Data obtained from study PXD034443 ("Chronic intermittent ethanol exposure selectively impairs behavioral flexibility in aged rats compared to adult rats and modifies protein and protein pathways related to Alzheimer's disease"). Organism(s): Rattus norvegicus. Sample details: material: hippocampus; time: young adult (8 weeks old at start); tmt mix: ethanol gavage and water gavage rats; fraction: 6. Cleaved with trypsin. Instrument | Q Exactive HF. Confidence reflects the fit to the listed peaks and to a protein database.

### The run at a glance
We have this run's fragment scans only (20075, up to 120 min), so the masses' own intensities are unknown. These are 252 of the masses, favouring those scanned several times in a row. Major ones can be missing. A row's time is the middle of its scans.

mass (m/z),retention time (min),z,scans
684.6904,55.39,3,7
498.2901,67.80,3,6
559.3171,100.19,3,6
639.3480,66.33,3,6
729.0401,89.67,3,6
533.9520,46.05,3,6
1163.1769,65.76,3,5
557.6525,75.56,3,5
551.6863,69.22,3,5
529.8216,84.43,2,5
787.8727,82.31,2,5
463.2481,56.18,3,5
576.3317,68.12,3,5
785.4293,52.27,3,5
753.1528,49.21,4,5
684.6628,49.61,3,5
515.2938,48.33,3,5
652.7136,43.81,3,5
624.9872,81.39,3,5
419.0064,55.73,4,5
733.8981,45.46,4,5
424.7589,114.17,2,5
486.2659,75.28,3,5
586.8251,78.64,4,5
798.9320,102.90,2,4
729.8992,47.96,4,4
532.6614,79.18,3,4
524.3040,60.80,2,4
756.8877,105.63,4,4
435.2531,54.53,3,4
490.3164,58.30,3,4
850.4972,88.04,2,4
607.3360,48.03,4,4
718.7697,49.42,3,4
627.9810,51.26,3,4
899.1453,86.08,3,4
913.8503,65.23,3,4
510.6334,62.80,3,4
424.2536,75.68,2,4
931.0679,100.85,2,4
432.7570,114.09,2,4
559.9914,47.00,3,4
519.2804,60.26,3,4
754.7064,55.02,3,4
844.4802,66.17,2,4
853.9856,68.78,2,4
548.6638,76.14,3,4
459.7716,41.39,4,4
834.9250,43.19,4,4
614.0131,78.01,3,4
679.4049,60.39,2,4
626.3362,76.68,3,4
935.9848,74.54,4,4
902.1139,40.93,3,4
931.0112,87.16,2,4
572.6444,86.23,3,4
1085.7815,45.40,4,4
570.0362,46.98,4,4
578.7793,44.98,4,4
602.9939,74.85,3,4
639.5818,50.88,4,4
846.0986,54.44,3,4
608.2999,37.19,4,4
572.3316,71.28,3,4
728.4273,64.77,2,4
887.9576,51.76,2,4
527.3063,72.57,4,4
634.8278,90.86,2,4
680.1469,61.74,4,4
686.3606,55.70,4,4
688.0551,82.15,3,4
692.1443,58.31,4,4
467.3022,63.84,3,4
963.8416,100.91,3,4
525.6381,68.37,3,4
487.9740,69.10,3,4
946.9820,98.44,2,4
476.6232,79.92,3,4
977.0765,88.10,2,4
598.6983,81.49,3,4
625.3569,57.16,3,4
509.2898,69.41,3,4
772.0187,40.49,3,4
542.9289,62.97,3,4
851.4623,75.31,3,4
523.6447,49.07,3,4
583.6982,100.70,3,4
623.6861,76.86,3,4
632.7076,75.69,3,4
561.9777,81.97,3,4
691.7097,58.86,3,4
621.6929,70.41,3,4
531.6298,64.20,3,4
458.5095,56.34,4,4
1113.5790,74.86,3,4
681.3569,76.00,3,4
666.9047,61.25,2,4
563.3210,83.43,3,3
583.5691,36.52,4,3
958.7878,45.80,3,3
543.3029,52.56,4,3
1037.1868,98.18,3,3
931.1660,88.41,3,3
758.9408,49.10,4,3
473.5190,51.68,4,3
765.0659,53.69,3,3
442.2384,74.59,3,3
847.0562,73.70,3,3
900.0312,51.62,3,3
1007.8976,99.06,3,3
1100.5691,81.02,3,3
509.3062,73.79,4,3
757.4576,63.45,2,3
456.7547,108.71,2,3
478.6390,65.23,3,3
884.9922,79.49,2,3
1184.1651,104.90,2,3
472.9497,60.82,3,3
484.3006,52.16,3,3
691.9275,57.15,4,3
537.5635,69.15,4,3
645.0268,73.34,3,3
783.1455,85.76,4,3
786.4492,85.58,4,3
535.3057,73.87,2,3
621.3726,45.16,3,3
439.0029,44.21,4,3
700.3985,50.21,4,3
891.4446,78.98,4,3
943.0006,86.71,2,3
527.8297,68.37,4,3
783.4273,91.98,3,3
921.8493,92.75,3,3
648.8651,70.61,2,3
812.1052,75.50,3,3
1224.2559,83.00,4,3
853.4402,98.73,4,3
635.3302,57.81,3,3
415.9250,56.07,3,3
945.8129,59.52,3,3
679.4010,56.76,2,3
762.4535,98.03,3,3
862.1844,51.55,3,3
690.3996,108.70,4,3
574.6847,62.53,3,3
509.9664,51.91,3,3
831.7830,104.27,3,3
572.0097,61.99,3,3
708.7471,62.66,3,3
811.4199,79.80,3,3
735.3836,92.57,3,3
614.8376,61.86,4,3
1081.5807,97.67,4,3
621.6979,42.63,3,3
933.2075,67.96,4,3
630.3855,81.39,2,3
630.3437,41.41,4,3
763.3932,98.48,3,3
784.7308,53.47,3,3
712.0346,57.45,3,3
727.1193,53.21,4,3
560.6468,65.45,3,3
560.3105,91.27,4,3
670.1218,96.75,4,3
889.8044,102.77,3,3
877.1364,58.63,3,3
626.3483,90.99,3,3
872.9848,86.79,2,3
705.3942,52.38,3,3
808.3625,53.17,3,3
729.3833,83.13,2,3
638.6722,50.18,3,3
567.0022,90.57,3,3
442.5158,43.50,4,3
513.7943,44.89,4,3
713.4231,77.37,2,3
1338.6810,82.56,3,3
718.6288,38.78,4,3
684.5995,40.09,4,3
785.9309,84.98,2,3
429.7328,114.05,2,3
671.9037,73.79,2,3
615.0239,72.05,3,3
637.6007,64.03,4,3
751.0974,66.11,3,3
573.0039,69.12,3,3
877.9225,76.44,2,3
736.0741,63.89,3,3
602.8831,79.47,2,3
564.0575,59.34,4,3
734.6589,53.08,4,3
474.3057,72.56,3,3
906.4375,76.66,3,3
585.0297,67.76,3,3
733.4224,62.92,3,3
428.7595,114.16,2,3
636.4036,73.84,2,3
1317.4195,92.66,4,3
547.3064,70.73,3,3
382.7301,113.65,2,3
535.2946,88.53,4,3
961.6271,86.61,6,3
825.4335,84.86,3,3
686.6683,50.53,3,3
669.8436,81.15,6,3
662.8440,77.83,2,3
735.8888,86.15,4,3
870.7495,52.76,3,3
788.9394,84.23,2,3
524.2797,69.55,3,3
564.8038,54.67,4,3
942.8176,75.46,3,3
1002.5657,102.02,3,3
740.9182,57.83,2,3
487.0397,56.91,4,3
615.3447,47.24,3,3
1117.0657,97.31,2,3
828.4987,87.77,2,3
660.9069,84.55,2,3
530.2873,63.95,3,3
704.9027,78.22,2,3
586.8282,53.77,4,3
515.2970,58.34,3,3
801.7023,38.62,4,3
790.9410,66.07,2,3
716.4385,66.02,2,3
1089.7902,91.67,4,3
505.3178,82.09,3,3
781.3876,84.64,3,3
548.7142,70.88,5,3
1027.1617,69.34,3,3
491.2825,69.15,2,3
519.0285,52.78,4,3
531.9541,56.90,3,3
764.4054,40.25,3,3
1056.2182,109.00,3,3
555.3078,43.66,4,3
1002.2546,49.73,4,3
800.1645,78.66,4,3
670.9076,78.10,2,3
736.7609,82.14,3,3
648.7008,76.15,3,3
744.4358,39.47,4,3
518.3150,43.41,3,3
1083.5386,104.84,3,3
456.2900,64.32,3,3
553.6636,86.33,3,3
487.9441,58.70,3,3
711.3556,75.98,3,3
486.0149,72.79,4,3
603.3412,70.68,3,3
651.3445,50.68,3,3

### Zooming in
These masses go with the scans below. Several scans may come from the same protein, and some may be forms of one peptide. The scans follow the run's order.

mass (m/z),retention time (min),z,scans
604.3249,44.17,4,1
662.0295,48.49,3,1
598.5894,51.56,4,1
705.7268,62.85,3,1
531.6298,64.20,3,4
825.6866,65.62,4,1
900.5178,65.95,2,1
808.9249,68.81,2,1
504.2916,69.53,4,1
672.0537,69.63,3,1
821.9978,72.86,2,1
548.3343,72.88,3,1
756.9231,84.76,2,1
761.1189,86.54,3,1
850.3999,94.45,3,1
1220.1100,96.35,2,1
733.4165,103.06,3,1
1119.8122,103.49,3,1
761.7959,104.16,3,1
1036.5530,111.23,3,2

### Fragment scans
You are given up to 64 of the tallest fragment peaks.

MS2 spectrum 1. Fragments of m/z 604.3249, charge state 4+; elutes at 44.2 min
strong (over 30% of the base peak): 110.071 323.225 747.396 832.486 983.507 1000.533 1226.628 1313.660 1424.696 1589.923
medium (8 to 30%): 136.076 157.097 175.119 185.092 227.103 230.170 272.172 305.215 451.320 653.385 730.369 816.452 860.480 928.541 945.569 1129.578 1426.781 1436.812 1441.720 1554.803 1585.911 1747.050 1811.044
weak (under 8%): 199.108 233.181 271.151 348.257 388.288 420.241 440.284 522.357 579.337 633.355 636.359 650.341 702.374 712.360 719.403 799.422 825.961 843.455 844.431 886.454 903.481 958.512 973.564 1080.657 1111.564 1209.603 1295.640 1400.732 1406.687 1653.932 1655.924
Fragment assignments: 175.119 [y1 +R] | 272.172 [y2 +P] | 653.385 [y6] | 816.452 [y7 +Y] | 903.481 [y8 +S] | 1000.533 [y9 +P] | 1129.578 [y10 +E] | 1226.628 [y11 +P] | 1313.660 [y12 +S] | 1441.720 [y13 +Q] | 1554.803 [y14 +L] | 633.355 [b4] | 747.396 [b5 +N] | 860.480 [b6 +L] | 973.564 [b7 +L] | 579.337 [y5-NH3] | 636.359 [y6-NH3] | 799.422 [y7-NH3] | 886.454 [y8-NH3] | 983.507 [y9-NH3] | 1111.564 [y10-H2O] | 1209.603 [y11-NH3] | 1295.640 [y12-H2O] | 1424.696 [y13-NH3] | 712.360 [y13-H2O²⁺] | 730.369 [b5-NH3] | 843.455 [b6-NH3] | 719.403 [a5] | 832.486 [a6] | 945.569 [a7] | 157.097 [SP-CO internal] | 185.092 [SP internal] | 199.108 [PE-CO internal] | 227.103 [PE internal] | 136.076 [imm(Y)] | 305.215 [intact tag]
Suggested sequence: (+304.21)-PSSGNLLQSPEPSYGPARPR, high, 99%
Source protein: Ras/Rap GTPase-activating protein SynGAP (Syngap1, Q9QUH6)

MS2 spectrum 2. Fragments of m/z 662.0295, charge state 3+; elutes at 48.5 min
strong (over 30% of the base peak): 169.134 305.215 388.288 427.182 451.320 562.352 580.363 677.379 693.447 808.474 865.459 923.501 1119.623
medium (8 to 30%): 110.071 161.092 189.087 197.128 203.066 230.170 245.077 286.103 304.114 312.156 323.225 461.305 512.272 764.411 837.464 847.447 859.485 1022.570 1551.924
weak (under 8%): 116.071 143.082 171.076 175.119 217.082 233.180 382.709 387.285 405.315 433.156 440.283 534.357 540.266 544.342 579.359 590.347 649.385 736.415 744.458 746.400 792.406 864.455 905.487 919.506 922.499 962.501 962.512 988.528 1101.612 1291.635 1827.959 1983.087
Fragment assignments: 451.320 [y1 +K(+304.21)] | 580.363 [y2 +E] | 693.447 [y3 +I] | 808.474 [y4 +D] | 923.501 [y5 +D] | 1022.570 [y6 +V] | 1119.623 [y7 +P] | 1551.924 [y8 +K(+304.21)] | 189.087 [b2 +TS] | 304.114 [b3 +D] | 433.156 [b4 +E] | 865.459 [b5 +K(+304.21)] | 962.512 [b6 +P] | 1291.635 [b9 +VDD] | 562.352 [y2-H2O] | 905.487 [y5-H2O] | 1101.612 [y7-H2O] | 171.076 [b2-H2O] | 286.103 [b3-H2O] | 847.447 [b5-H2O] | 161.092 [a2] | 837.464 [a5] | 169.134 [PV-CO internal] | 197.128 [PV internal] | 203.066 [SD internal] | 217.082 [DE-CO internal] | 245.077 [DE internal] | 312.156 [PVD internal] | 427.182 [PVDD internal] | 540.266 [PVDDI internal] | 677.379 [DEK(+304.21) internal] | 744.458 [K(+304.21)PVD internal] | 764.411 [SDEK(+304.21) internal] | 305.215 [intact tag]
Suggested sequence: TSDEK(+304.21)PVDDIEK(+304.21), high, 99%
Source protein: Large ribosomal subunit protein uL1m (Mrpl1, D3ZFE9)

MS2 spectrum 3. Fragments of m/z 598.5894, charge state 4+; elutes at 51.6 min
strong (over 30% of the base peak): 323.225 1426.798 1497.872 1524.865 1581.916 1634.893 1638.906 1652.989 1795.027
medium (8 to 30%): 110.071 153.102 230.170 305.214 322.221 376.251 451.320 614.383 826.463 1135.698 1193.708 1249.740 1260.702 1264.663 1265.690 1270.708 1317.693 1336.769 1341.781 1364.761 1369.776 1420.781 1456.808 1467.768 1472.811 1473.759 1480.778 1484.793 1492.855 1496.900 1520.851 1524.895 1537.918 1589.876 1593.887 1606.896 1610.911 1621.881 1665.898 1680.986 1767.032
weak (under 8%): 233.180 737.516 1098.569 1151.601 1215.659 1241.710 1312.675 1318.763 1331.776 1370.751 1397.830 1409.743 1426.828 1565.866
Fragment assignments: 451.320 [y1 +K(+304.21)] | 614.383 [y2 +Y] | 826.463 [y4 +PD] | 737.516 [b1 +(+304.21)-K(+304.21)] | 1135.698 [b5] | 1249.740 [b6 +N] | 1336.769 [b7 +S] | 1565.866 [b10 +ASA] | 1318.763 [b7-H2O] | 305.214 [intact tag]
Suggested sequence: (+304.21)-K(+304.21)PSVDNSASAPDYK(+304.21), fairly high, 90%
Source protein: Supervillin (Svil, A0A8I6GFU3)

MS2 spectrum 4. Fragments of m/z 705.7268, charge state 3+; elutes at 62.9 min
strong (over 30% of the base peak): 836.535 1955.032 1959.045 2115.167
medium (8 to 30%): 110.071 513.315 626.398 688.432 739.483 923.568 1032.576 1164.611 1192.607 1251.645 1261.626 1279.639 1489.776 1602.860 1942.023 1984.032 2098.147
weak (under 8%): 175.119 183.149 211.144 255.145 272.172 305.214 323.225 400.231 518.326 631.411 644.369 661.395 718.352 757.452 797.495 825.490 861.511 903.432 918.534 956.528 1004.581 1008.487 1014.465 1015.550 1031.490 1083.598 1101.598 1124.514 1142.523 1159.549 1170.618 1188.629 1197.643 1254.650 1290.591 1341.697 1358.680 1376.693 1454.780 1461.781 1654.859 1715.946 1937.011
Fragment assignments: 175.119 [y1 +R] | 272.172 [y2 +P] | 400.231 [y3 +Q] | 513.315 [y4 +I] | 626.398 [y5 +L] | 739.483 [y6 +L] | 836.535 [y7 +P] | 923.568 [y8 +S] | 1083.598 [y9 +C(+57.02)] | 1197.643 [y10 +N] | 1341.697 [y12 +SG] | 1454.780 [y13 +L] | 1654.859 [y15 +AE] | 661.395 [b3 +(+304.21)-RAE] | 861.511 [b5 +LS] | 918.534 [b6 +G] | 1032.576 [b7 +N] | 1192.607 [b8 +C(+57.02)] | 1279.639 [b9 +S] | 1376.693 [b10 +P] | 1489.776 [b11 +L] | 1602.860 [b12 +L] | 1715.946 [b13 +I] | 255.145 [y2-NH3] | 644.369 [b3-NH3] | 757.452 [b4-NH3] | 1015.550 [b7-NH3] | 1261.626 [b9-H2O] | 1358.680 [b10-H2O] | 1004.581 [a7] | 1164.611 [a8] | 1251.645 [a9] | 1461.781 [a11] | 2115.167 [prec] | 305.214 [intact tag]
Suggested sequence: (+304.21)-RAELSGNC(+57.02)SPLLIQPR, high, 99%
Source protein: Rho GTPase-activating protein 39 (Arhgap39, A6HSD4)
Likely co-fragmented peptide: (+304.21)-NVLGHMQQGGAPSPFDR/3 at m/z 705.70, with 518.326 [b2] | 631.411 [b3] | 688.432 [b4] | 718.352 [y6] | 825.490 [b5] | 903.432 [y9] | 956.528 [b6] | 1031.490 [y10] | 1159.549 [y11] | 1290.591 [y12]

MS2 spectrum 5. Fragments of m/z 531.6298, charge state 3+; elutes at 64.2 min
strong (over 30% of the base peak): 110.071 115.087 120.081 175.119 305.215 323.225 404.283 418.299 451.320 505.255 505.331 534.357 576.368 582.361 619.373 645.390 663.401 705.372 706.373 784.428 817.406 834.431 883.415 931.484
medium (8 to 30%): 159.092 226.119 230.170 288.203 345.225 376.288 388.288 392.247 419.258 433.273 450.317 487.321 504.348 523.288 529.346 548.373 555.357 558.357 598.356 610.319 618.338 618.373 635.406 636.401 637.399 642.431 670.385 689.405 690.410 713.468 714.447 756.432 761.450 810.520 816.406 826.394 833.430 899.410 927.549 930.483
Fragment assignments: 175.119 [y1 +R] | 288.203 [y2 +L] | 345.225 [y3 +G] | 505.255 [y4 +C(+57.02)] | 618.338 [y5 +L] | 705.372 [y6 +S] | 833.430 [y7 +Q] | 930.483 [y8 +P] | 404.283 [b1 +(+304.21)-V] | 505.331 [b2 +T] | 576.368 [b3 +A] | 663.401 [b4 +S] | 816.406 [y7-NH3] | 487.321 [b2-H2O] | 558.357 [b3-H2O] | 645.390 [b4-H2O] | 376.288 [a1] | 548.373 [a3] | 635.406 [a4] | 305.215 [intact tag]
Suggested sequence: (+304.21)-VTASPQSLC(+57.02)GLR, high, 99%
Source protein: Alpha-1-inhibitor 3 (A1i3, P14046) (or a close relative)

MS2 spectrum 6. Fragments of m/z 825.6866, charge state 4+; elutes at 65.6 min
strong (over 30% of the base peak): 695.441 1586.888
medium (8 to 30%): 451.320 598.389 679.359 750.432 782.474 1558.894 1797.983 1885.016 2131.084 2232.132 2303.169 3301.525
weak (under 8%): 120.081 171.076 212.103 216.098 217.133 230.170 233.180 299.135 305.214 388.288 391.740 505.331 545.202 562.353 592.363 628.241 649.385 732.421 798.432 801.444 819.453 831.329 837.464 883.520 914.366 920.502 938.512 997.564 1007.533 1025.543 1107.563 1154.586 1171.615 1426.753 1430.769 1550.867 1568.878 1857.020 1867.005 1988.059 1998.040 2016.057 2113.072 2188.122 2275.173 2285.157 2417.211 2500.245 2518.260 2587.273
Fragment assignments: 451.320 [y1 +K(+304.21)] | 598.389 [y2 +F] | 695.441 [y3 +P] | 782.474 [y4 +S] | 391.740 [y4²⁺] | 883.520 [y5 +T] | 997.564 [y6 +N] | 2275.173 [y15] | 505.331 [b2 +(+304.21)-SI] | 592.363 [b3 +S] | 649.385 [b4 +G] | 750.432 [b5 +T] | 837.464 [b6 +S] | 938.512 [b7 +T] | 1025.543 [b8 +S] | 1154.586 [b9 +E] | 1586.888 [b10 +K(+304.21)] | 1797.983 [b12 +PN] | 1885.016 [b13 +S] | 2016.057 [b14 +M] | 2131.084 [b15 +D] | 2232.132 [b16 +T] | 2303.169 [b17 +A] | 2417.211 [b18 +N] | 2518.260 [b19 +T] | 732.421 [b5-H2O] | 819.453 [b6-H2O] | 920.502 [b7-H2O] | 1007.533 [b8-H2O] | 1568.878 [b10-H2O] | 1867.005 [b13-H2O] | 1998.040 [b14-H2O] | 2113.072 [b15-H2O] | 1107.563 [b16-H2O²⁺] | 2285.157 [b17-H2O] | 2500.245 [b19-H2O] | 2587.273 [b20-H2O] | 1558.894 [a10] | 1857.020 [a13] | 1988.059 [a14] | 212.103 [PN internal] | 216.098 [NT internal] | 299.135 [PNS internal] | 545.202 [PNSMD internal] | 562.353 [EK(+304.21) internal] | 120.081 [imm(F)] | 305.214 [intact tag]
Suggested sequence: (+304.21)-SISGTSTSEK(+304.21)PNSMDTANTSPFK(+304.21), high, 99%
Source protein: RAS protein activator like 2 (Rasal2, A0A8I6ABU3)

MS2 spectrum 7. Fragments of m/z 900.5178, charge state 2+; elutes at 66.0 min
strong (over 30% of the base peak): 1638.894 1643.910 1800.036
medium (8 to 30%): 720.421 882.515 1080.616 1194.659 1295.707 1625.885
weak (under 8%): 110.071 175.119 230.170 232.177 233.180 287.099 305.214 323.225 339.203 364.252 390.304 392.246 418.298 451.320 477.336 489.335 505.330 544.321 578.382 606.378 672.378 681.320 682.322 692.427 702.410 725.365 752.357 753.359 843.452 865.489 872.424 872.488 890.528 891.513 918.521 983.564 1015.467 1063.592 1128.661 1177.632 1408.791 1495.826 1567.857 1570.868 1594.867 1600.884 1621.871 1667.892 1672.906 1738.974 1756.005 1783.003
Fragment assignments: 175.119 [y1 +R] | 544.321 [y4 +QQL] | 672.378 [y5 +Q] | 882.515 [y7 +PI] | 983.564 [y8 +T] | 1080.616 [y9 +P] | 1194.659 [y10 +N] | 1295.707 [y11 +T] | 1408.791 [y12 +L] | 392.246 [b1 +(+304.21)-S] | 505.330 [b2 +L] | 606.378 [b3 +T] | 720.421 [b4 +N] | 918.521 [b6 +PT] | 1128.661 [b8 +PI] | 865.489 [y7-NH3] | 1063.592 [y9-NH3] | 1177.632 [y10-NH3] | 702.410 [b4-H2O] | 364.252 [a1] | 477.336 [a2] | 578.382 [a3] | 692.427 [a4] | 890.528 [a6] | 891.513 [prec-H2O²⁺] | 1800.036 [prec] | 339.203 [PIQ internal] | 305.214 [intact tag]
Suggested sequence: (+304.21)-SLTNPTPIQQQLR, high, 99%
Source protein: RAS protein activator like 2 (Rasal2, A0A8I6ABU3)

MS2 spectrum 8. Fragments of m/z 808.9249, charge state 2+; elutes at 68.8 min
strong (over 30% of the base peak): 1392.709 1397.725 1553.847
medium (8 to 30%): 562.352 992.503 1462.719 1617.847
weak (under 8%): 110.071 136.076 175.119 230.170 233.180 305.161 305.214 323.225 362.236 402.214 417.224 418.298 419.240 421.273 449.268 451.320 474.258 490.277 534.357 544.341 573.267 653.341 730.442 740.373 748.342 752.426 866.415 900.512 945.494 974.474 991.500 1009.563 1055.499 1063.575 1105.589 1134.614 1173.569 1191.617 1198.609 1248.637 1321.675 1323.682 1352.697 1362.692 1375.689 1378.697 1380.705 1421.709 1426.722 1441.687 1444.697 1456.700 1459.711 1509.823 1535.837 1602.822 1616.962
Fragment assignments: 175.119 [y1 +R] | 419.240 [y3 +PF] | 490.277 [y4 +A] | 653.341 [y5 +Y] | 740.373 [y6 +S] | 1055.499 [y9 +PAM(+15.99)] | 362.236 [b1 +(+304.21)-G] | 449.268 [b2 +S] | 562.352 [b3 +I] | 730.442 [b5 +PA] | 1198.609 [b9] | 305.161 [y2-NH3] | 402.214 [y3-NH3] | 991.500 [y9-CH4SO] | 1191.617 [y11-CH4SO] | 544.341 [b3-H2O] | 900.512 [b7-CH4SO] | 1063.575 [b8-CH4SO] | 1134.614 [b9-CH4SO] | 421.273 [a2] | 534.357 [a3] | 136.076 [imm(Y)] | 305.214 [intact tag]
Suggested sequence: (+304.21)-GSIPAM(+15.99)SYAPFR, fairly high, 90%
Source protein: Ras/Rap GTPase-activating protein SynGAP (Syngap1, Q9QUH6)

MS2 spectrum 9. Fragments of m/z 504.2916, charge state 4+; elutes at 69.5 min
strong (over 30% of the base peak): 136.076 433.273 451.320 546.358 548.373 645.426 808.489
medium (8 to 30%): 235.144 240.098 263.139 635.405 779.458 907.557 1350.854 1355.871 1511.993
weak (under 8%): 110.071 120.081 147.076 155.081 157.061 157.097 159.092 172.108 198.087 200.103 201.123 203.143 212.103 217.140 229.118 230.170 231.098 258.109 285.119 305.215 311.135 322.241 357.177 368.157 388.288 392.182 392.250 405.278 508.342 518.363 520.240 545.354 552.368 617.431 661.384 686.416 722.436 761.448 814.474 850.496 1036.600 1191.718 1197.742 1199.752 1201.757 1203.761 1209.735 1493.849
Fragment assignments: 451.320 [y1 +K(+304.21)] | 548.373 [y2 +P] | 635.405 [y3 +S] | 722.436 [y4 +S] | 779.458 [y5 +G] | 850.496 [y6 +A] | 433.273 [b1 +(+304.21)-Q] | 546.358 [b2 +L] | 645.426 [b3 +V] | 808.489 [b4 +Y] | 907.557 [b5 +V] | 1036.600 [b6 +E] | 761.448 [y5-H2O] | 405.278 [a1] | 518.363 [a2] | 617.431 [a3] | 172.108 [QA-CO internal] | 200.103 [QA internal] | 201.123 [VE-CO internal] | 229.118 [VE internal] | 235.144 [VY-CO internal] | 240.098 [EQ-H2O internal] | 258.109 [EQ internal] | 263.139 [VY internal] | 357.177 [VEQ internal] | 392.182 [YVE internal] | 520.240 [YVEQ internal] | 136.076 [imm(Y)] | 305.215 [intact tag]
Suggested sequence: (+304.21)-QLVYVEQAGSSPK(+304.21), high, 99%
Source protein: Rho GTPase-activating protein 39 (Arhgap39, A6HSD4)

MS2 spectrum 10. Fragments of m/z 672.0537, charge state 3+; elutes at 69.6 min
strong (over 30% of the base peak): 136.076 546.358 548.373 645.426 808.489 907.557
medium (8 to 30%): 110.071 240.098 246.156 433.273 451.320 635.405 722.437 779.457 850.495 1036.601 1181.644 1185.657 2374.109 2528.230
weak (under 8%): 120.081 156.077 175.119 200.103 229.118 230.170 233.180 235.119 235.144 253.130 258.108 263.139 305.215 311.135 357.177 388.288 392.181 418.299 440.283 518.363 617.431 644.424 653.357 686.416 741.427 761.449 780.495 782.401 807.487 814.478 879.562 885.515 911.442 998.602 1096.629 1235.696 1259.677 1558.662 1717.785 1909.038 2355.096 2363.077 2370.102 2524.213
Same neutral mass as scan 9, at another charge and at about the same time. Recurring here: scan 9's b5, b6, y1, y2, y3, y4, y5 and y6.
Fragment assignments: 451.320 [y1 +K(+304.21)] | 548.373 [y2 +P] | 635.405 [y3 +S] | 722.437 [y4 +S] | 779.457 [y5 +G] | 850.495 [y6 +A] | 433.273 [b1 +(+304.21)-Q] | 546.358 [b2 +L] | 645.426 [b3 +V] | 808.489 [b4 +Y] | 907.557 [b5 +V] | 1036.601 [b6 +E] | 1235.696 [b8 +QA] | 761.449 [y5-H2O] | 518.363 [a2] | 617.431 [a3] | 780.495 [a4] | 879.562 [a5] | 200.103 [QA internal] | 229.118 [VE internal] | 235.144 [VY-CO internal] | 240.098 [EQ-H2O internal] | 258.108 [EQ internal] | 263.139 [VY internal] | 357.177 [VEQ internal] | 392.181 [YVE internal] | 136.076 [imm(Y)] | 305.215 [intact tag]
Suggested sequence: (+304.21)-QLVYVEQAGSSPK(+304.21), high, 99%
Source protein: Rho GTPase-activating protein 39 (Arhgap39, A6HSD4)

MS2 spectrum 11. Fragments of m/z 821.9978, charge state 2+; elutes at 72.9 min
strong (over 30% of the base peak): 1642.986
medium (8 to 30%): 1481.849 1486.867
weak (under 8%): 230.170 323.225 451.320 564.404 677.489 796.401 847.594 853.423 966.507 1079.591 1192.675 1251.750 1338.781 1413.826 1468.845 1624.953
Fragment assignments: 451.320 [y1 +K(+304.21)] | 564.404 [y2 +L] | 677.489 [y3 +L] | 847.594 [y5 +GL] | 1251.750 [y9] | 796.401 [b5] | 853.423 [b6 +G] | 966.507 [b7 +L] | 1079.591 [b8 +L] | 1192.675 [b9 +L] | 1642.986 [prec]
Suggested sequence: (+304.21)-SSTSEGLLLK(+304.21), high, 99%
Source protein: Large ribosomal subunit protein uL1m (Mrpl1, D3ZFE9)

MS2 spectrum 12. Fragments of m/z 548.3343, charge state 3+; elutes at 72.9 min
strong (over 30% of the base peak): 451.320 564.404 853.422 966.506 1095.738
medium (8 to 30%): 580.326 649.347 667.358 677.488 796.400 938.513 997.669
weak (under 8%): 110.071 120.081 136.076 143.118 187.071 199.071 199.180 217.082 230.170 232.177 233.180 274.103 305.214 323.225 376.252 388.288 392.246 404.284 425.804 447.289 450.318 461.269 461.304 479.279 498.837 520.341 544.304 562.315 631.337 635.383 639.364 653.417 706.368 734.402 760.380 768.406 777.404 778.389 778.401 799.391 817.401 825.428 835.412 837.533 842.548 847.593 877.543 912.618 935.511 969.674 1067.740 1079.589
Same neutral mass as scan 11, at another charge and at about the same time. Shared peaks include that scan's b5, b6, b7, b8, y1, y2, y3 and y5.
Fragment assignments: 451.320 [y1 +K(+304.21)] | 564.404 [y2 +L] | 677.488 [y3 +L] | 847.593 [y5 +GL] | 392.246 [b1 +(+304.21)-S] | 479.279 [b2 +S] | 580.326 [b3 +T] | 667.358 [b4 +S] | 796.400 [b5 +E] | 853.422 [b6 +G] | 966.506 [b7 +L] | 1079.589 [b8 +L] | 461.269 [b2-H2O] | 562.315 [b3-H2O] | 649.347 [b4-H2O] | 778.389 [b5-H2O] | 835.412 [b6-H2O] | 639.364 [a4] | 768.406 [a5] | 825.428 [a6] | 938.513 [a7] | 187.071 [EG internal] | 199.071 [SE-H2O internal] | 217.082 [SE internal] | 274.103 [SEG internal] | 305.214 [intact tag]
Suggested sequence: (+304.21)-SSTSEGLLLK(+304.21), high, 99%
Source protein: Large ribosomal subunit protein uL1m (Mrpl1, D3ZFE9)

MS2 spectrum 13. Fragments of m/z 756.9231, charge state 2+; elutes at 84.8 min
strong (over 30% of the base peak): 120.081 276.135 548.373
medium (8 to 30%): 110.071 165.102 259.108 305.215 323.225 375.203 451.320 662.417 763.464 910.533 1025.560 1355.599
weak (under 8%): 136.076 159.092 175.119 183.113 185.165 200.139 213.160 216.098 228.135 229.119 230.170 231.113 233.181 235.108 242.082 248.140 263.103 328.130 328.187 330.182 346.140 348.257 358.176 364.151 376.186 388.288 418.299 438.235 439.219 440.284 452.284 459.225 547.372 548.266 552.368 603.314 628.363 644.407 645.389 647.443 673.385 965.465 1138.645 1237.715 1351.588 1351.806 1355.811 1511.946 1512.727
Fragment assignments: 451.320 [y1 +K(+304.21)] | 548.373 [y2 +P] | 662.417 [y3 +N] | 763.464 [y4 +T] | 910.533 [y5 +F] | 1025.560 [y6 +D] | 1138.645 [y7 +L] | 1237.715 [y8 +V] | 276.135 [b2 +FQ] | 375.203 [b3 +V] | 603.314 [b5 +LD] | 965.465 [b8 +FTN] | 644.407 [y3-H2O] | 645.389 [y3-NH3] | 259.108 [b2-NH3] | 358.176 [b3-NH3] | 248.140 [a2] | 185.165 [VL-CO internal] | 200.139 [QV-CO internal] | 213.160 [VL internal] | 216.098 [TN internal] | 228.135 [QV internal] | 229.119 [LD internal] | 235.108 [DF-CO internal] | 263.103 [DF internal] | 328.187 [VLD internal] | 346.140 [DFT-H2O internal] | 364.151 [DFT internal] | 376.186 [LDF internal] | 120.081 [imm(F)] | 305.215 [intact tag]
Suggested sequence: FQVLDFTNPK(+304.21), high, 99%
Source protein: Large ribosomal subunit protein uL1m (Mrpl1, D3ZFE9)

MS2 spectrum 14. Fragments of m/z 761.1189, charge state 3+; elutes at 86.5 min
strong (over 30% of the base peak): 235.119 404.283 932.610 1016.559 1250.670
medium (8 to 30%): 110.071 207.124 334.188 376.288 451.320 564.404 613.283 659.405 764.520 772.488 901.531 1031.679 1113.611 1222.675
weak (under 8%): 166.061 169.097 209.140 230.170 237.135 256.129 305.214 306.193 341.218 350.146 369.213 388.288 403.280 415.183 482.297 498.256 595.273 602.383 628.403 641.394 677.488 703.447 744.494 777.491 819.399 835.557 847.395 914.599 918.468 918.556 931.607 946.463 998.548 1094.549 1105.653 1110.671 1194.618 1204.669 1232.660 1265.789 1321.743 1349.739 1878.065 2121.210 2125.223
Fragment assignments: 451.320 [y1 +K(+304.21)] | 564.404 [y2 +L] | 677.488 [y3 +L] | 764.520 [y4 +S] | 835.557 [y5 +A] | 932.610 [y6 +P] | 1031.679 [y7 +V] | 1265.789 [y9 +PH] | 1878.065 [y15] | 404.283 [b1 +(+304.21)-V] | 602.383 [b3 +PT] | 659.405 [b4 +G] | 772.488 [b5 +L] | 901.531 [b6 +E] | 1016.559 [b7 +D] | 1113.611 [b8 +P] | 1250.670 [b9 +H] | 1349.739 [b10 +V] | 914.599 [y6-H2O] | 641.394 [b4-H2O] | 998.548 [b7-H2O] | 1232.660 [b9-H2O] | 376.288 [a1] | 744.494 [a5] | 1222.675 [a9] | 1321.743 [a10] | 169.097 [PA internal] | 207.124 [PH-CO internal] | 209.140 [HV-CO internal] | 235.119 [PH internal] | 237.135 [HV internal] | 256.129 [PTG internal] | 334.188 [PHV internal] | 350.146 [DPH internal] | 369.213 [PTGL internal] | 415.183 [GLED internal] | 482.297 [PASLL internal] | 498.256 [PTGLE internal] | 613.283 [PTGLED internal] | 110.071 [imm(H)] | 305.214 [intact tag]
Suggested sequence: (+304.21)-VPTGLEDPHVPASLLK(+304.21), high, 99%
Source protein: Rho GTPase-activating protein 39 (Arhgap39, A6HSD4)

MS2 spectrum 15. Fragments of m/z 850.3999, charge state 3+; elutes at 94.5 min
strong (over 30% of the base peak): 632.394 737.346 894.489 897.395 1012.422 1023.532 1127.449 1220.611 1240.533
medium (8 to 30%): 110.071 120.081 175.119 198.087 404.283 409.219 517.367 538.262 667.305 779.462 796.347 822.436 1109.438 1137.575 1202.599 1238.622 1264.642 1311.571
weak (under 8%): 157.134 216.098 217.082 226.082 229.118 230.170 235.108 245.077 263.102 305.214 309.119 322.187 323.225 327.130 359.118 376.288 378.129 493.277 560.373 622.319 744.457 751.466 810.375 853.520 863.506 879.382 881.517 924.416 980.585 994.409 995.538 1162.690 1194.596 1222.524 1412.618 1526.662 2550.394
Fragment assignments: 175.119 [y1 +R] | 322.187 [y2 +F] | 409.219 [y3 +S] | 538.262 [y4 +E] | 667.305 [y5 +E] | 796.347 [y6 +E] | 897.395 [y7 +T] | 1012.422 [y8 +D] | 1127.449 [y9 +D] | 1240.533 [y10 +L] | 1311.571 [y11 +A] | 1412.618 [y12 +T] | 1526.662 [y13 +N] | 404.283 [b1 +(+304.21)-V] | 517.367 [b2 +I] | 632.394 [b3 +D] | 779.462 [b4 +F] | 894.489 [b5 +D] | 1023.532 [b6 +E] | 1137.575 [b7 +N] | 1238.622 [b8 +T] | 879.382 [y7-H2O] | 994.409 [y8-H2O] | 1109.438 [y9-H2O] | 1222.524 [y10-H2O] | 1220.611 [b8-H2O] | 376.288 [a1] | 751.466 [a4] | 995.538 [a6] | 198.087 [NT-H2O internal] | 216.098 [NT internal] | 217.082 [DT internal] | 229.118 [ID internal] | 235.108 [SF internal] | 245.077 [DE internal] | 263.102 [DF internal] | 359.118 [DEN internal] | 378.129 [DFD internal] | 120.081 [imm(F)] | 305.214 [intact tag]
Suggested sequence: (+304.21)-VIDFDENTALDDTEEESFR, high, 99%
Source protein: Reticulocalbin-2 (Rcn2, Q62703)

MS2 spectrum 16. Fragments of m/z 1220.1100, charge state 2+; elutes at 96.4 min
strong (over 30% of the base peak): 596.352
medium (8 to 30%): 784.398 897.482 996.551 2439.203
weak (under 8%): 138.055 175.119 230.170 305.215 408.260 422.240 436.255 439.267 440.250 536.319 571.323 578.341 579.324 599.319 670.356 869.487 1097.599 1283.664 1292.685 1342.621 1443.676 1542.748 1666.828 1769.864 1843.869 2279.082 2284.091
Fragment assignments: 175.119 [y1 +R] | 596.352 [y6] | 1342.621 [y12] | 1769.864 [y16] | 436.255 [b1 +(+304.21)-M] | 599.319 [b2 +Y] | 670.356 [b3 +A] | 784.398 [b4 +N] | 897.482 [b5 +L] | 996.551 [b6 +V] | 1097.599 [b7 +T] | 1283.664 [b9 +GE] | 1843.869 [b13] | 579.324 [y6-NH3] | 408.260 [a1] | 571.323 [a2] | 869.487 [a5] | 2439.203 [prec] | 422.240 [PPAGV internal] | 305.215 [intact tag]
Suggested sequence: (+304.21)-MYANLVTGEC(+57.02)VWDPPAGVR, high, 99%
Source protein: Rho GTPase-activating protein 39 (Arhgap39, A6HSD4)

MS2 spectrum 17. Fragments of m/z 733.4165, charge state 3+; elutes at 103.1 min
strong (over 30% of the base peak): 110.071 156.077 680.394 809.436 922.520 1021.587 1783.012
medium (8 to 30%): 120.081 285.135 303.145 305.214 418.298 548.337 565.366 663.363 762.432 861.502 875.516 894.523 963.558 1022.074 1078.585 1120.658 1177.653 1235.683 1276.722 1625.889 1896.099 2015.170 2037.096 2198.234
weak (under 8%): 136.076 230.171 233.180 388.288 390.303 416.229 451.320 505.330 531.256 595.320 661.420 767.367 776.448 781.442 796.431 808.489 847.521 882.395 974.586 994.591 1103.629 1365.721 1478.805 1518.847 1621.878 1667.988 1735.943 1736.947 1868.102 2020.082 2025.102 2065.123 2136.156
Fragment assignments: 156.077 [y1 +H] | 303.145 [y2 +F] | 416.229 [y3 +L] | 531.256 [y4 +D] | 963.558 [y5 +K(+304.21)] | 1078.585 [y6 +D] | 1177.653 [y7 +V] | 1276.722 [y8 +V] | 1518.847 [y10 +EL] | 418.298 [b1 +(+304.21)-L] | 565.366 [b2 +F] | 680.394 [b3 +D] | 809.436 [b4 +E] | 922.520 [b5 +L] | 1021.587 [b6 +V] | 1120.658 [b7 +V] | 1235.683 [b8 +D] | 1667.988 [b9 +K(+304.21)] | 1783.012 [b10 +D] | 1896.099 [b11 +L] | 285.135 [y2-H2O] | 390.303 [a1] | 781.442 [a4] | 894.523 [a5] | 1868.102 [a11] | 2198.234 [prec] | 548.337 [DK(+304.21) internal] | 661.420 [K(+304.21)DL internal] | 663.363 [DK(+304.21)D internal] | 762.432 [VDK(+304.21)D internal] | 776.448 [DK(+304.21)DL internal] | 808.489 [K(+304.21)DLF internal] | 110.071 [imm(H)] | 120.081 [imm(F)] | 305.214 [intact tag]
Suggested sequence: (+304.21)-LFDELVVDK(+304.21)DLFH, high, 99%
Source protein: Alpha-1-inhibitor 3 (A1i3, P14046) (or a close relative)

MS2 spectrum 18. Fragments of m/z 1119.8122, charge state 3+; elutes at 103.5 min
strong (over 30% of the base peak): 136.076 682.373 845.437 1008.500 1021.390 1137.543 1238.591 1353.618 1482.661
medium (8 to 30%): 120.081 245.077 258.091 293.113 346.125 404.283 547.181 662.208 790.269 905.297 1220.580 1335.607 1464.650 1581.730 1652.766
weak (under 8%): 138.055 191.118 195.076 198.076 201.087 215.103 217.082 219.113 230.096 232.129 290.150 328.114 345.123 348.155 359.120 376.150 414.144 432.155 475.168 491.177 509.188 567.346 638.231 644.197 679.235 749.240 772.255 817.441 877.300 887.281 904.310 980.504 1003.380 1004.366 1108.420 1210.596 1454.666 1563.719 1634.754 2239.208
Fragment assignments: 232.129 [y2 +NV] | 1021.390 [y9] | 1108.420 [y10 +S] | 404.283 [b1 +(+304.21)-V] | 567.346 [b2 +Y] | 682.373 [b3 +D] | 845.437 [b4 +Y] | 1008.500 [b5 +Y] | 1137.543 [b6 +E] | 1238.591 [b7 +T] | 1353.618 [b8 +D] | 1482.661 [b9 +E] | 1581.730 [b10 +V] | 1652.766 [b11 +A] | 215.103 [y2-NH3] | 1003.380 [y9-H2O] | 1004.366 [y9-NH3] | 1220.580 [b7-H2O] | 1335.607 [b8-H2O] | 1464.650 [b9-H2O] | 1563.719 [b10-H2O] | 1634.754 [b11-H2O] | 817.441 [a4] | 980.504 [a5] | 1210.596 [a7] | 1454.666 [a9] | 191.118 [AF-CO internal] | 201.087 [AE internal] | 217.082 [TD internal] | 219.113 [AF internal] | 230.096 [PC(+57.02)-CO internal] | 245.077 [DE internal] | 258.091 [PC(+57.02) internal] | 290.150 [AFA internal] | 293.113 [YE internal] | 328.114 [ETD-H2O internal] | 345.123 [SPC(+57.02) internal] | 346.125 [ETD internal] | 348.155 [FAE internal] | 359.120 [DDQ internal] | 432.155 [SSPC(+57.02) internal] | 475.168 [ETDE internal] | 509.188 [YETD internal] | 547.181 [PC(+57.02)SSD internal] | 662.208 [PC(+57.02)SSDD internal] | 120.081 [imm(F)] | 136.076 [imm(Y)]
Suggested sequence: (+304.21)-VYDYYETDEVAFAEYSSPC(+57.02)SSDDQNV, high, 99%
Source protein: Alpha-1-inhibitor 3 (A1i3, P14046)

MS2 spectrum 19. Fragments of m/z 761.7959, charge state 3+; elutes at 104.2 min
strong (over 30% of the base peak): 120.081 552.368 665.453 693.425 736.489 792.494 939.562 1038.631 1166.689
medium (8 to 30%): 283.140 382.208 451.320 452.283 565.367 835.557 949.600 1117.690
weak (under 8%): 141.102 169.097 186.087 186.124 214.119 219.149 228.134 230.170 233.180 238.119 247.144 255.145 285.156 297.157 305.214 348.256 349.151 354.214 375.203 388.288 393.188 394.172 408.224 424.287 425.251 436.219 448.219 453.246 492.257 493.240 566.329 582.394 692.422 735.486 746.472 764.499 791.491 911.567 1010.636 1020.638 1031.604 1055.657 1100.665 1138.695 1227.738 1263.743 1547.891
Fragment assignments: 451.320 [y1 +K(+304.21)] | 552.368 [y2 +T] | 665.453 [y3 +I] | 736.489 [y4 +A] | 835.557 [y5 +V] | 949.600 [y6 +N] | 1020.638 [y7 +A] | 1117.690 [y8 +P] | 452.283 [b1 +(+304.21)-F] | 565.367 [b2 +L] | 693.425 [b3 +Q] | 792.494 [b4 +V] | 939.562 [b5 +F] | 1038.631 [b6 +V] | 1166.689 [b7 +Q] | 1263.743 [b8 +P] | 1547.891 [b11 +ANV] | 1100.665 [y8-NH3] | 1227.738 [y9-H2O] | 424.287 [a1] | 764.499 [a4] | 911.567 [a5] | 1010.636 [a6] | 1138.695 [a7] | 141.102 [PA-CO internal] | 169.097 [PA internal] | 186.087 [AN internal] | 186.124 [NV-CO internal] | 214.119 [NV internal] | 219.149 [VF-CO internal] | 228.134 [QV internal] | 247.144 [VF internal] | 283.140 [PAN internal] | 285.156 [ANV internal] | 297.157 [QPA internal] | 375.203 [QVF internal] | 382.208 [PANV internal] | 453.246 [PANVA internal] | 566.329 [PANVAI internal] | 120.081 [imm(F)] | 305.214 [intact tag]
Suggested sequence: (+304.21)-FLQVFVQPANVAITK(+304.21), high, 99%
Source protein: Rho GTPase-activating protein 39 (Arhgap39, A6HSD4)

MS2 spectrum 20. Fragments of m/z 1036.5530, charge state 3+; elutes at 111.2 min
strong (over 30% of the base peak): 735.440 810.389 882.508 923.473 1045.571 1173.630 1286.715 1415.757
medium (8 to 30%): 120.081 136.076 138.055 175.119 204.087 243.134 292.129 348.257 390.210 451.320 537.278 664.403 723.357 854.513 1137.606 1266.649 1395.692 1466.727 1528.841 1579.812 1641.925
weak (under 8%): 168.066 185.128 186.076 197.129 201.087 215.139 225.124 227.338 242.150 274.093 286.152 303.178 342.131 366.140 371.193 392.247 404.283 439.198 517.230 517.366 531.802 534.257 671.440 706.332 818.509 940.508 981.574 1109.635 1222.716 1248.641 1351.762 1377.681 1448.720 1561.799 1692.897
Fragment assignments: 175.119 [y1 +R] | 303.178 [y2 +Q] | 390.210 [y3 +S] | 537.278 [y4 +F] | 723.357 [y5 +W] | 810.389 [y6 +S] | 923.473 [y7 +L] | 1137.606 [y9 +TI] | 1266.649 [y10 +E] | 1395.692 [y11 +E] | 1466.727 [y12 +A] | 1579.812 [y13 +L] | 1692.897 [y14 +I] | 404.283 [b1 +(+304.21)-V] | 517.366 [b2 +L] | 664.403 [b3 +M(+15.99)] | 735.440 [b4 +A] | 882.508 [b5 +F] | 1045.571 [b6 +Y] | 1173.630 [b7 +Q] | 1286.715 [b8 +L] | 1415.757 [b9 +E] | 1528.841 [b10 +I] | 1641.925 [b11 +L] | 286.152 [y2-NH3] | 706.332 [y5-NH3] | 1248.641 [y10-H2O] | 1377.681 [y11-H2O] | 1448.720 [y12-H2O] | 1561.799 [y13-H2O] | 671.440 [b4-CH4SO] | 818.509 [b5-CH4SO] | 981.574 [b6-CH4SO] | 1109.635 [b7-CH4SO] | 1222.716 [b8-CH4SO] | 1351.762 [b9-CH4SO] | 854.513 [a5] | 185.128 [LA internal] | 197.129 [TI-H2O internal] | 201.087 [AE internal] | 215.139 [TI internal] | 225.124 [LE-H2O internal] | 242.150 [QL internal] | 243.134 [LE internal] | 292.129 [YQ internal] | 371.193 [QLE internal] | 439.198 [FYQ internal] | 534.257 [YQLE internal] | 120.081 [imm(F)] | 136.076 [imm(Y)]
Suggested sequence: (+304.21)-VLM(+15.99)AFYQLEILAEETILSWFSQR, high, 99%
Source protein: Translation initiation factor eIF2B subunit epsilon (Eif2b5, Q64350)

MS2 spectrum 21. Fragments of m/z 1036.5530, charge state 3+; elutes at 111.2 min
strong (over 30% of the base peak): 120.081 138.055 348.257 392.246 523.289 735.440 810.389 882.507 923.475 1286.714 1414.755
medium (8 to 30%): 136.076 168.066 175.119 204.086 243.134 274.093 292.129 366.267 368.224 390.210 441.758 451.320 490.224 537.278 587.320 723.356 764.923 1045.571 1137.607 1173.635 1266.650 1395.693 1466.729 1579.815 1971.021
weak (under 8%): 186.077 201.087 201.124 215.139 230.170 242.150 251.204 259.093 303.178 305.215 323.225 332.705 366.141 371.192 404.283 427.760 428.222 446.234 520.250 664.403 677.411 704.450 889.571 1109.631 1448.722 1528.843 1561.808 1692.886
The same precursor as scan 20 and at about the same time. Shared peaks include that scan's y6, y7, y9, y10, y11, y12, y13 and y14.
Fragment assignments: 175.119 [y1 +R] | 303.178 [y2 +Q] | 390.210 [y3 +S] | 537.278 [y4 +F] | 723.356 [y5 +W] | 810.389 [y6 +S] | 923.475 [y7 +L] | 1137.607 [y9 +TI] | 1266.650 [y10 +E] | 1395.693 [y11 +E] | 1466.729 [y12 +A] | 1579.815 [y13 +L] | 1692.886 [y14 +I] | 404.283 [b1 +(+304.21)-V] | 664.403 [b3 +LM(+15.99)] | 735.440 [b4 +A] | 882.507 [b5 +F] | 1045.571 [b6 +Y] | 1173.635 [b7 +Q] | 1286.714 [b8 +L] | 1528.843 [b10 +EI] | 520.250 [y4-NH3] | 1448.722 [y12-H2O] | 1561.808 [y13-H2O] | 1109.631 [b7-CH4SO] | 201.087 [AE internal] | 201.124 [LS internal] | 215.139 [TI internal] | 242.150 [QL internal] | 243.134 [LE internal] | 259.093 [EE internal] | 292.129 [YQ internal] | 371.192 [QLE internal] | 120.081 [imm(F)] | 136.076 [imm(Y)] | 305.215 [intact tag]
Suggested sequence: (+304.21)-VLM(+15.99)AFYQLEILAEETILSWFSQR, high, 99%
Source protein: Translation initiation factor eIF2B subunit epsilon (Eif2b5, Q64350)

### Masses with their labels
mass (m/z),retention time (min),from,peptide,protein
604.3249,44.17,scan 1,(+304.21)-PSSGNLLQSPEPSYGPARPR,Syngap1
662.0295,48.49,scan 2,TSDEK(+304.21)PVDDIEK(+304.21),Mrpl1
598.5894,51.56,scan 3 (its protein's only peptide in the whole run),(+304.21)-K(+304.21)PSVDNSASAPDYK(+304.21),Svil (rests on one peptide)
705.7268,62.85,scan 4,(+304.21)-RAELSGNC(+57.02)SPLLIQPR,Arhgap39
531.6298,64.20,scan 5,(+304.21)-VTASPQSLC(+57.02)GLR,A1i3 (or a close relative)
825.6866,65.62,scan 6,(+304.21)-SISGTSTSEK(+304.21)PNSMDTANTSPFK(+304.21),Rasal2
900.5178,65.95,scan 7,(+304.21)-SLTNPTPIQQQLR,Rasal2
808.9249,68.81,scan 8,(+304.21)-GSIPAM(+15.99)SYAPFR,Syngap1
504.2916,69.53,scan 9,(+304.21)-QLVYVEQAGSSPK(+304.21),Arhgap39
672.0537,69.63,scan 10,(+304.21)-QLVYVEQAGSSPK(+304.21),Arhgap39
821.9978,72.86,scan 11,(+304.21)-SSTSEGLLLK(+304.21),Mrpl1
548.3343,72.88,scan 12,(+304.21)-SSTSEGLLLK(+304.21),Mrpl1
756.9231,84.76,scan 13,FQVLDFTNPK(+304.21),Mrpl1
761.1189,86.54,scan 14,(+304.21)-VPTGLEDPHVPASLLK(+304.21),Arhgap39
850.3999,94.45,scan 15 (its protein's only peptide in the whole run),(+304.21)-VIDFDENTALDDTEEESFR,Rcn2 (rests on one peptide)
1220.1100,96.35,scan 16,(+304.21)-MYANLVTGEC(+57.02)VWDPPAGVR,Arhgap39
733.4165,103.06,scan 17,(+304.21)-LFDELVVDK(+304.21)DLFH,A1i3 (or a close relative)
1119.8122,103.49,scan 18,(+304.21)-VYDYYETDEVAFAEYSSPC(+57.02)SSDDQNV,A1i3
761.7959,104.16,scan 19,(+304.21)-FLQVFVQPANVAITK(+304.21),Arhgap39
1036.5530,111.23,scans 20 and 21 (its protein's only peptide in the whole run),(+304.21)-VLM(+15.99)AFYQLEILAEETILSWFSQR,Eif2b5 (rests on one peptide)

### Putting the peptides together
- Scans 1 and 8: 2 peptides of Ras/Rap GTPase-activating protein SynGAP (Syngap1, Q9QUH6). These scans cover residues 11-22 and 1086-1105 of its 1308 residues.
- Scans 2, 11, 12 and 13: 3 peptides of Large ribosomal subunit protein uL1m (Mrpl1, D3ZFE9). These scans cover residues 89-100, 138-147 and 326-335 of its 350 residues.
- Scans 4, 9, 10, 14, 16 and 19: 5 peptides of Rho GTPase-activating protein 39 (Arhgap39, A6HSD4). These scans cover residues 44-62, 276-291, 395-407, 978-993 and 1043-1057 of its 1203 residues.
- Scans 5, 17 and 18: 3 peptides of Alpha-1-inhibitor 3 (A1i3, P14046). These scans cover residues 73-85, 587-598 and 1452-1477 of its 1477 residues. 2 of the peptides could also come from a close relative.
- Scans 6 and 7: 2 peptides of RAS protein activator like 2 (Rasal2, A0A8I6ABU3). These scans cover residues 163-185 and 755-767 of its 1332 residues.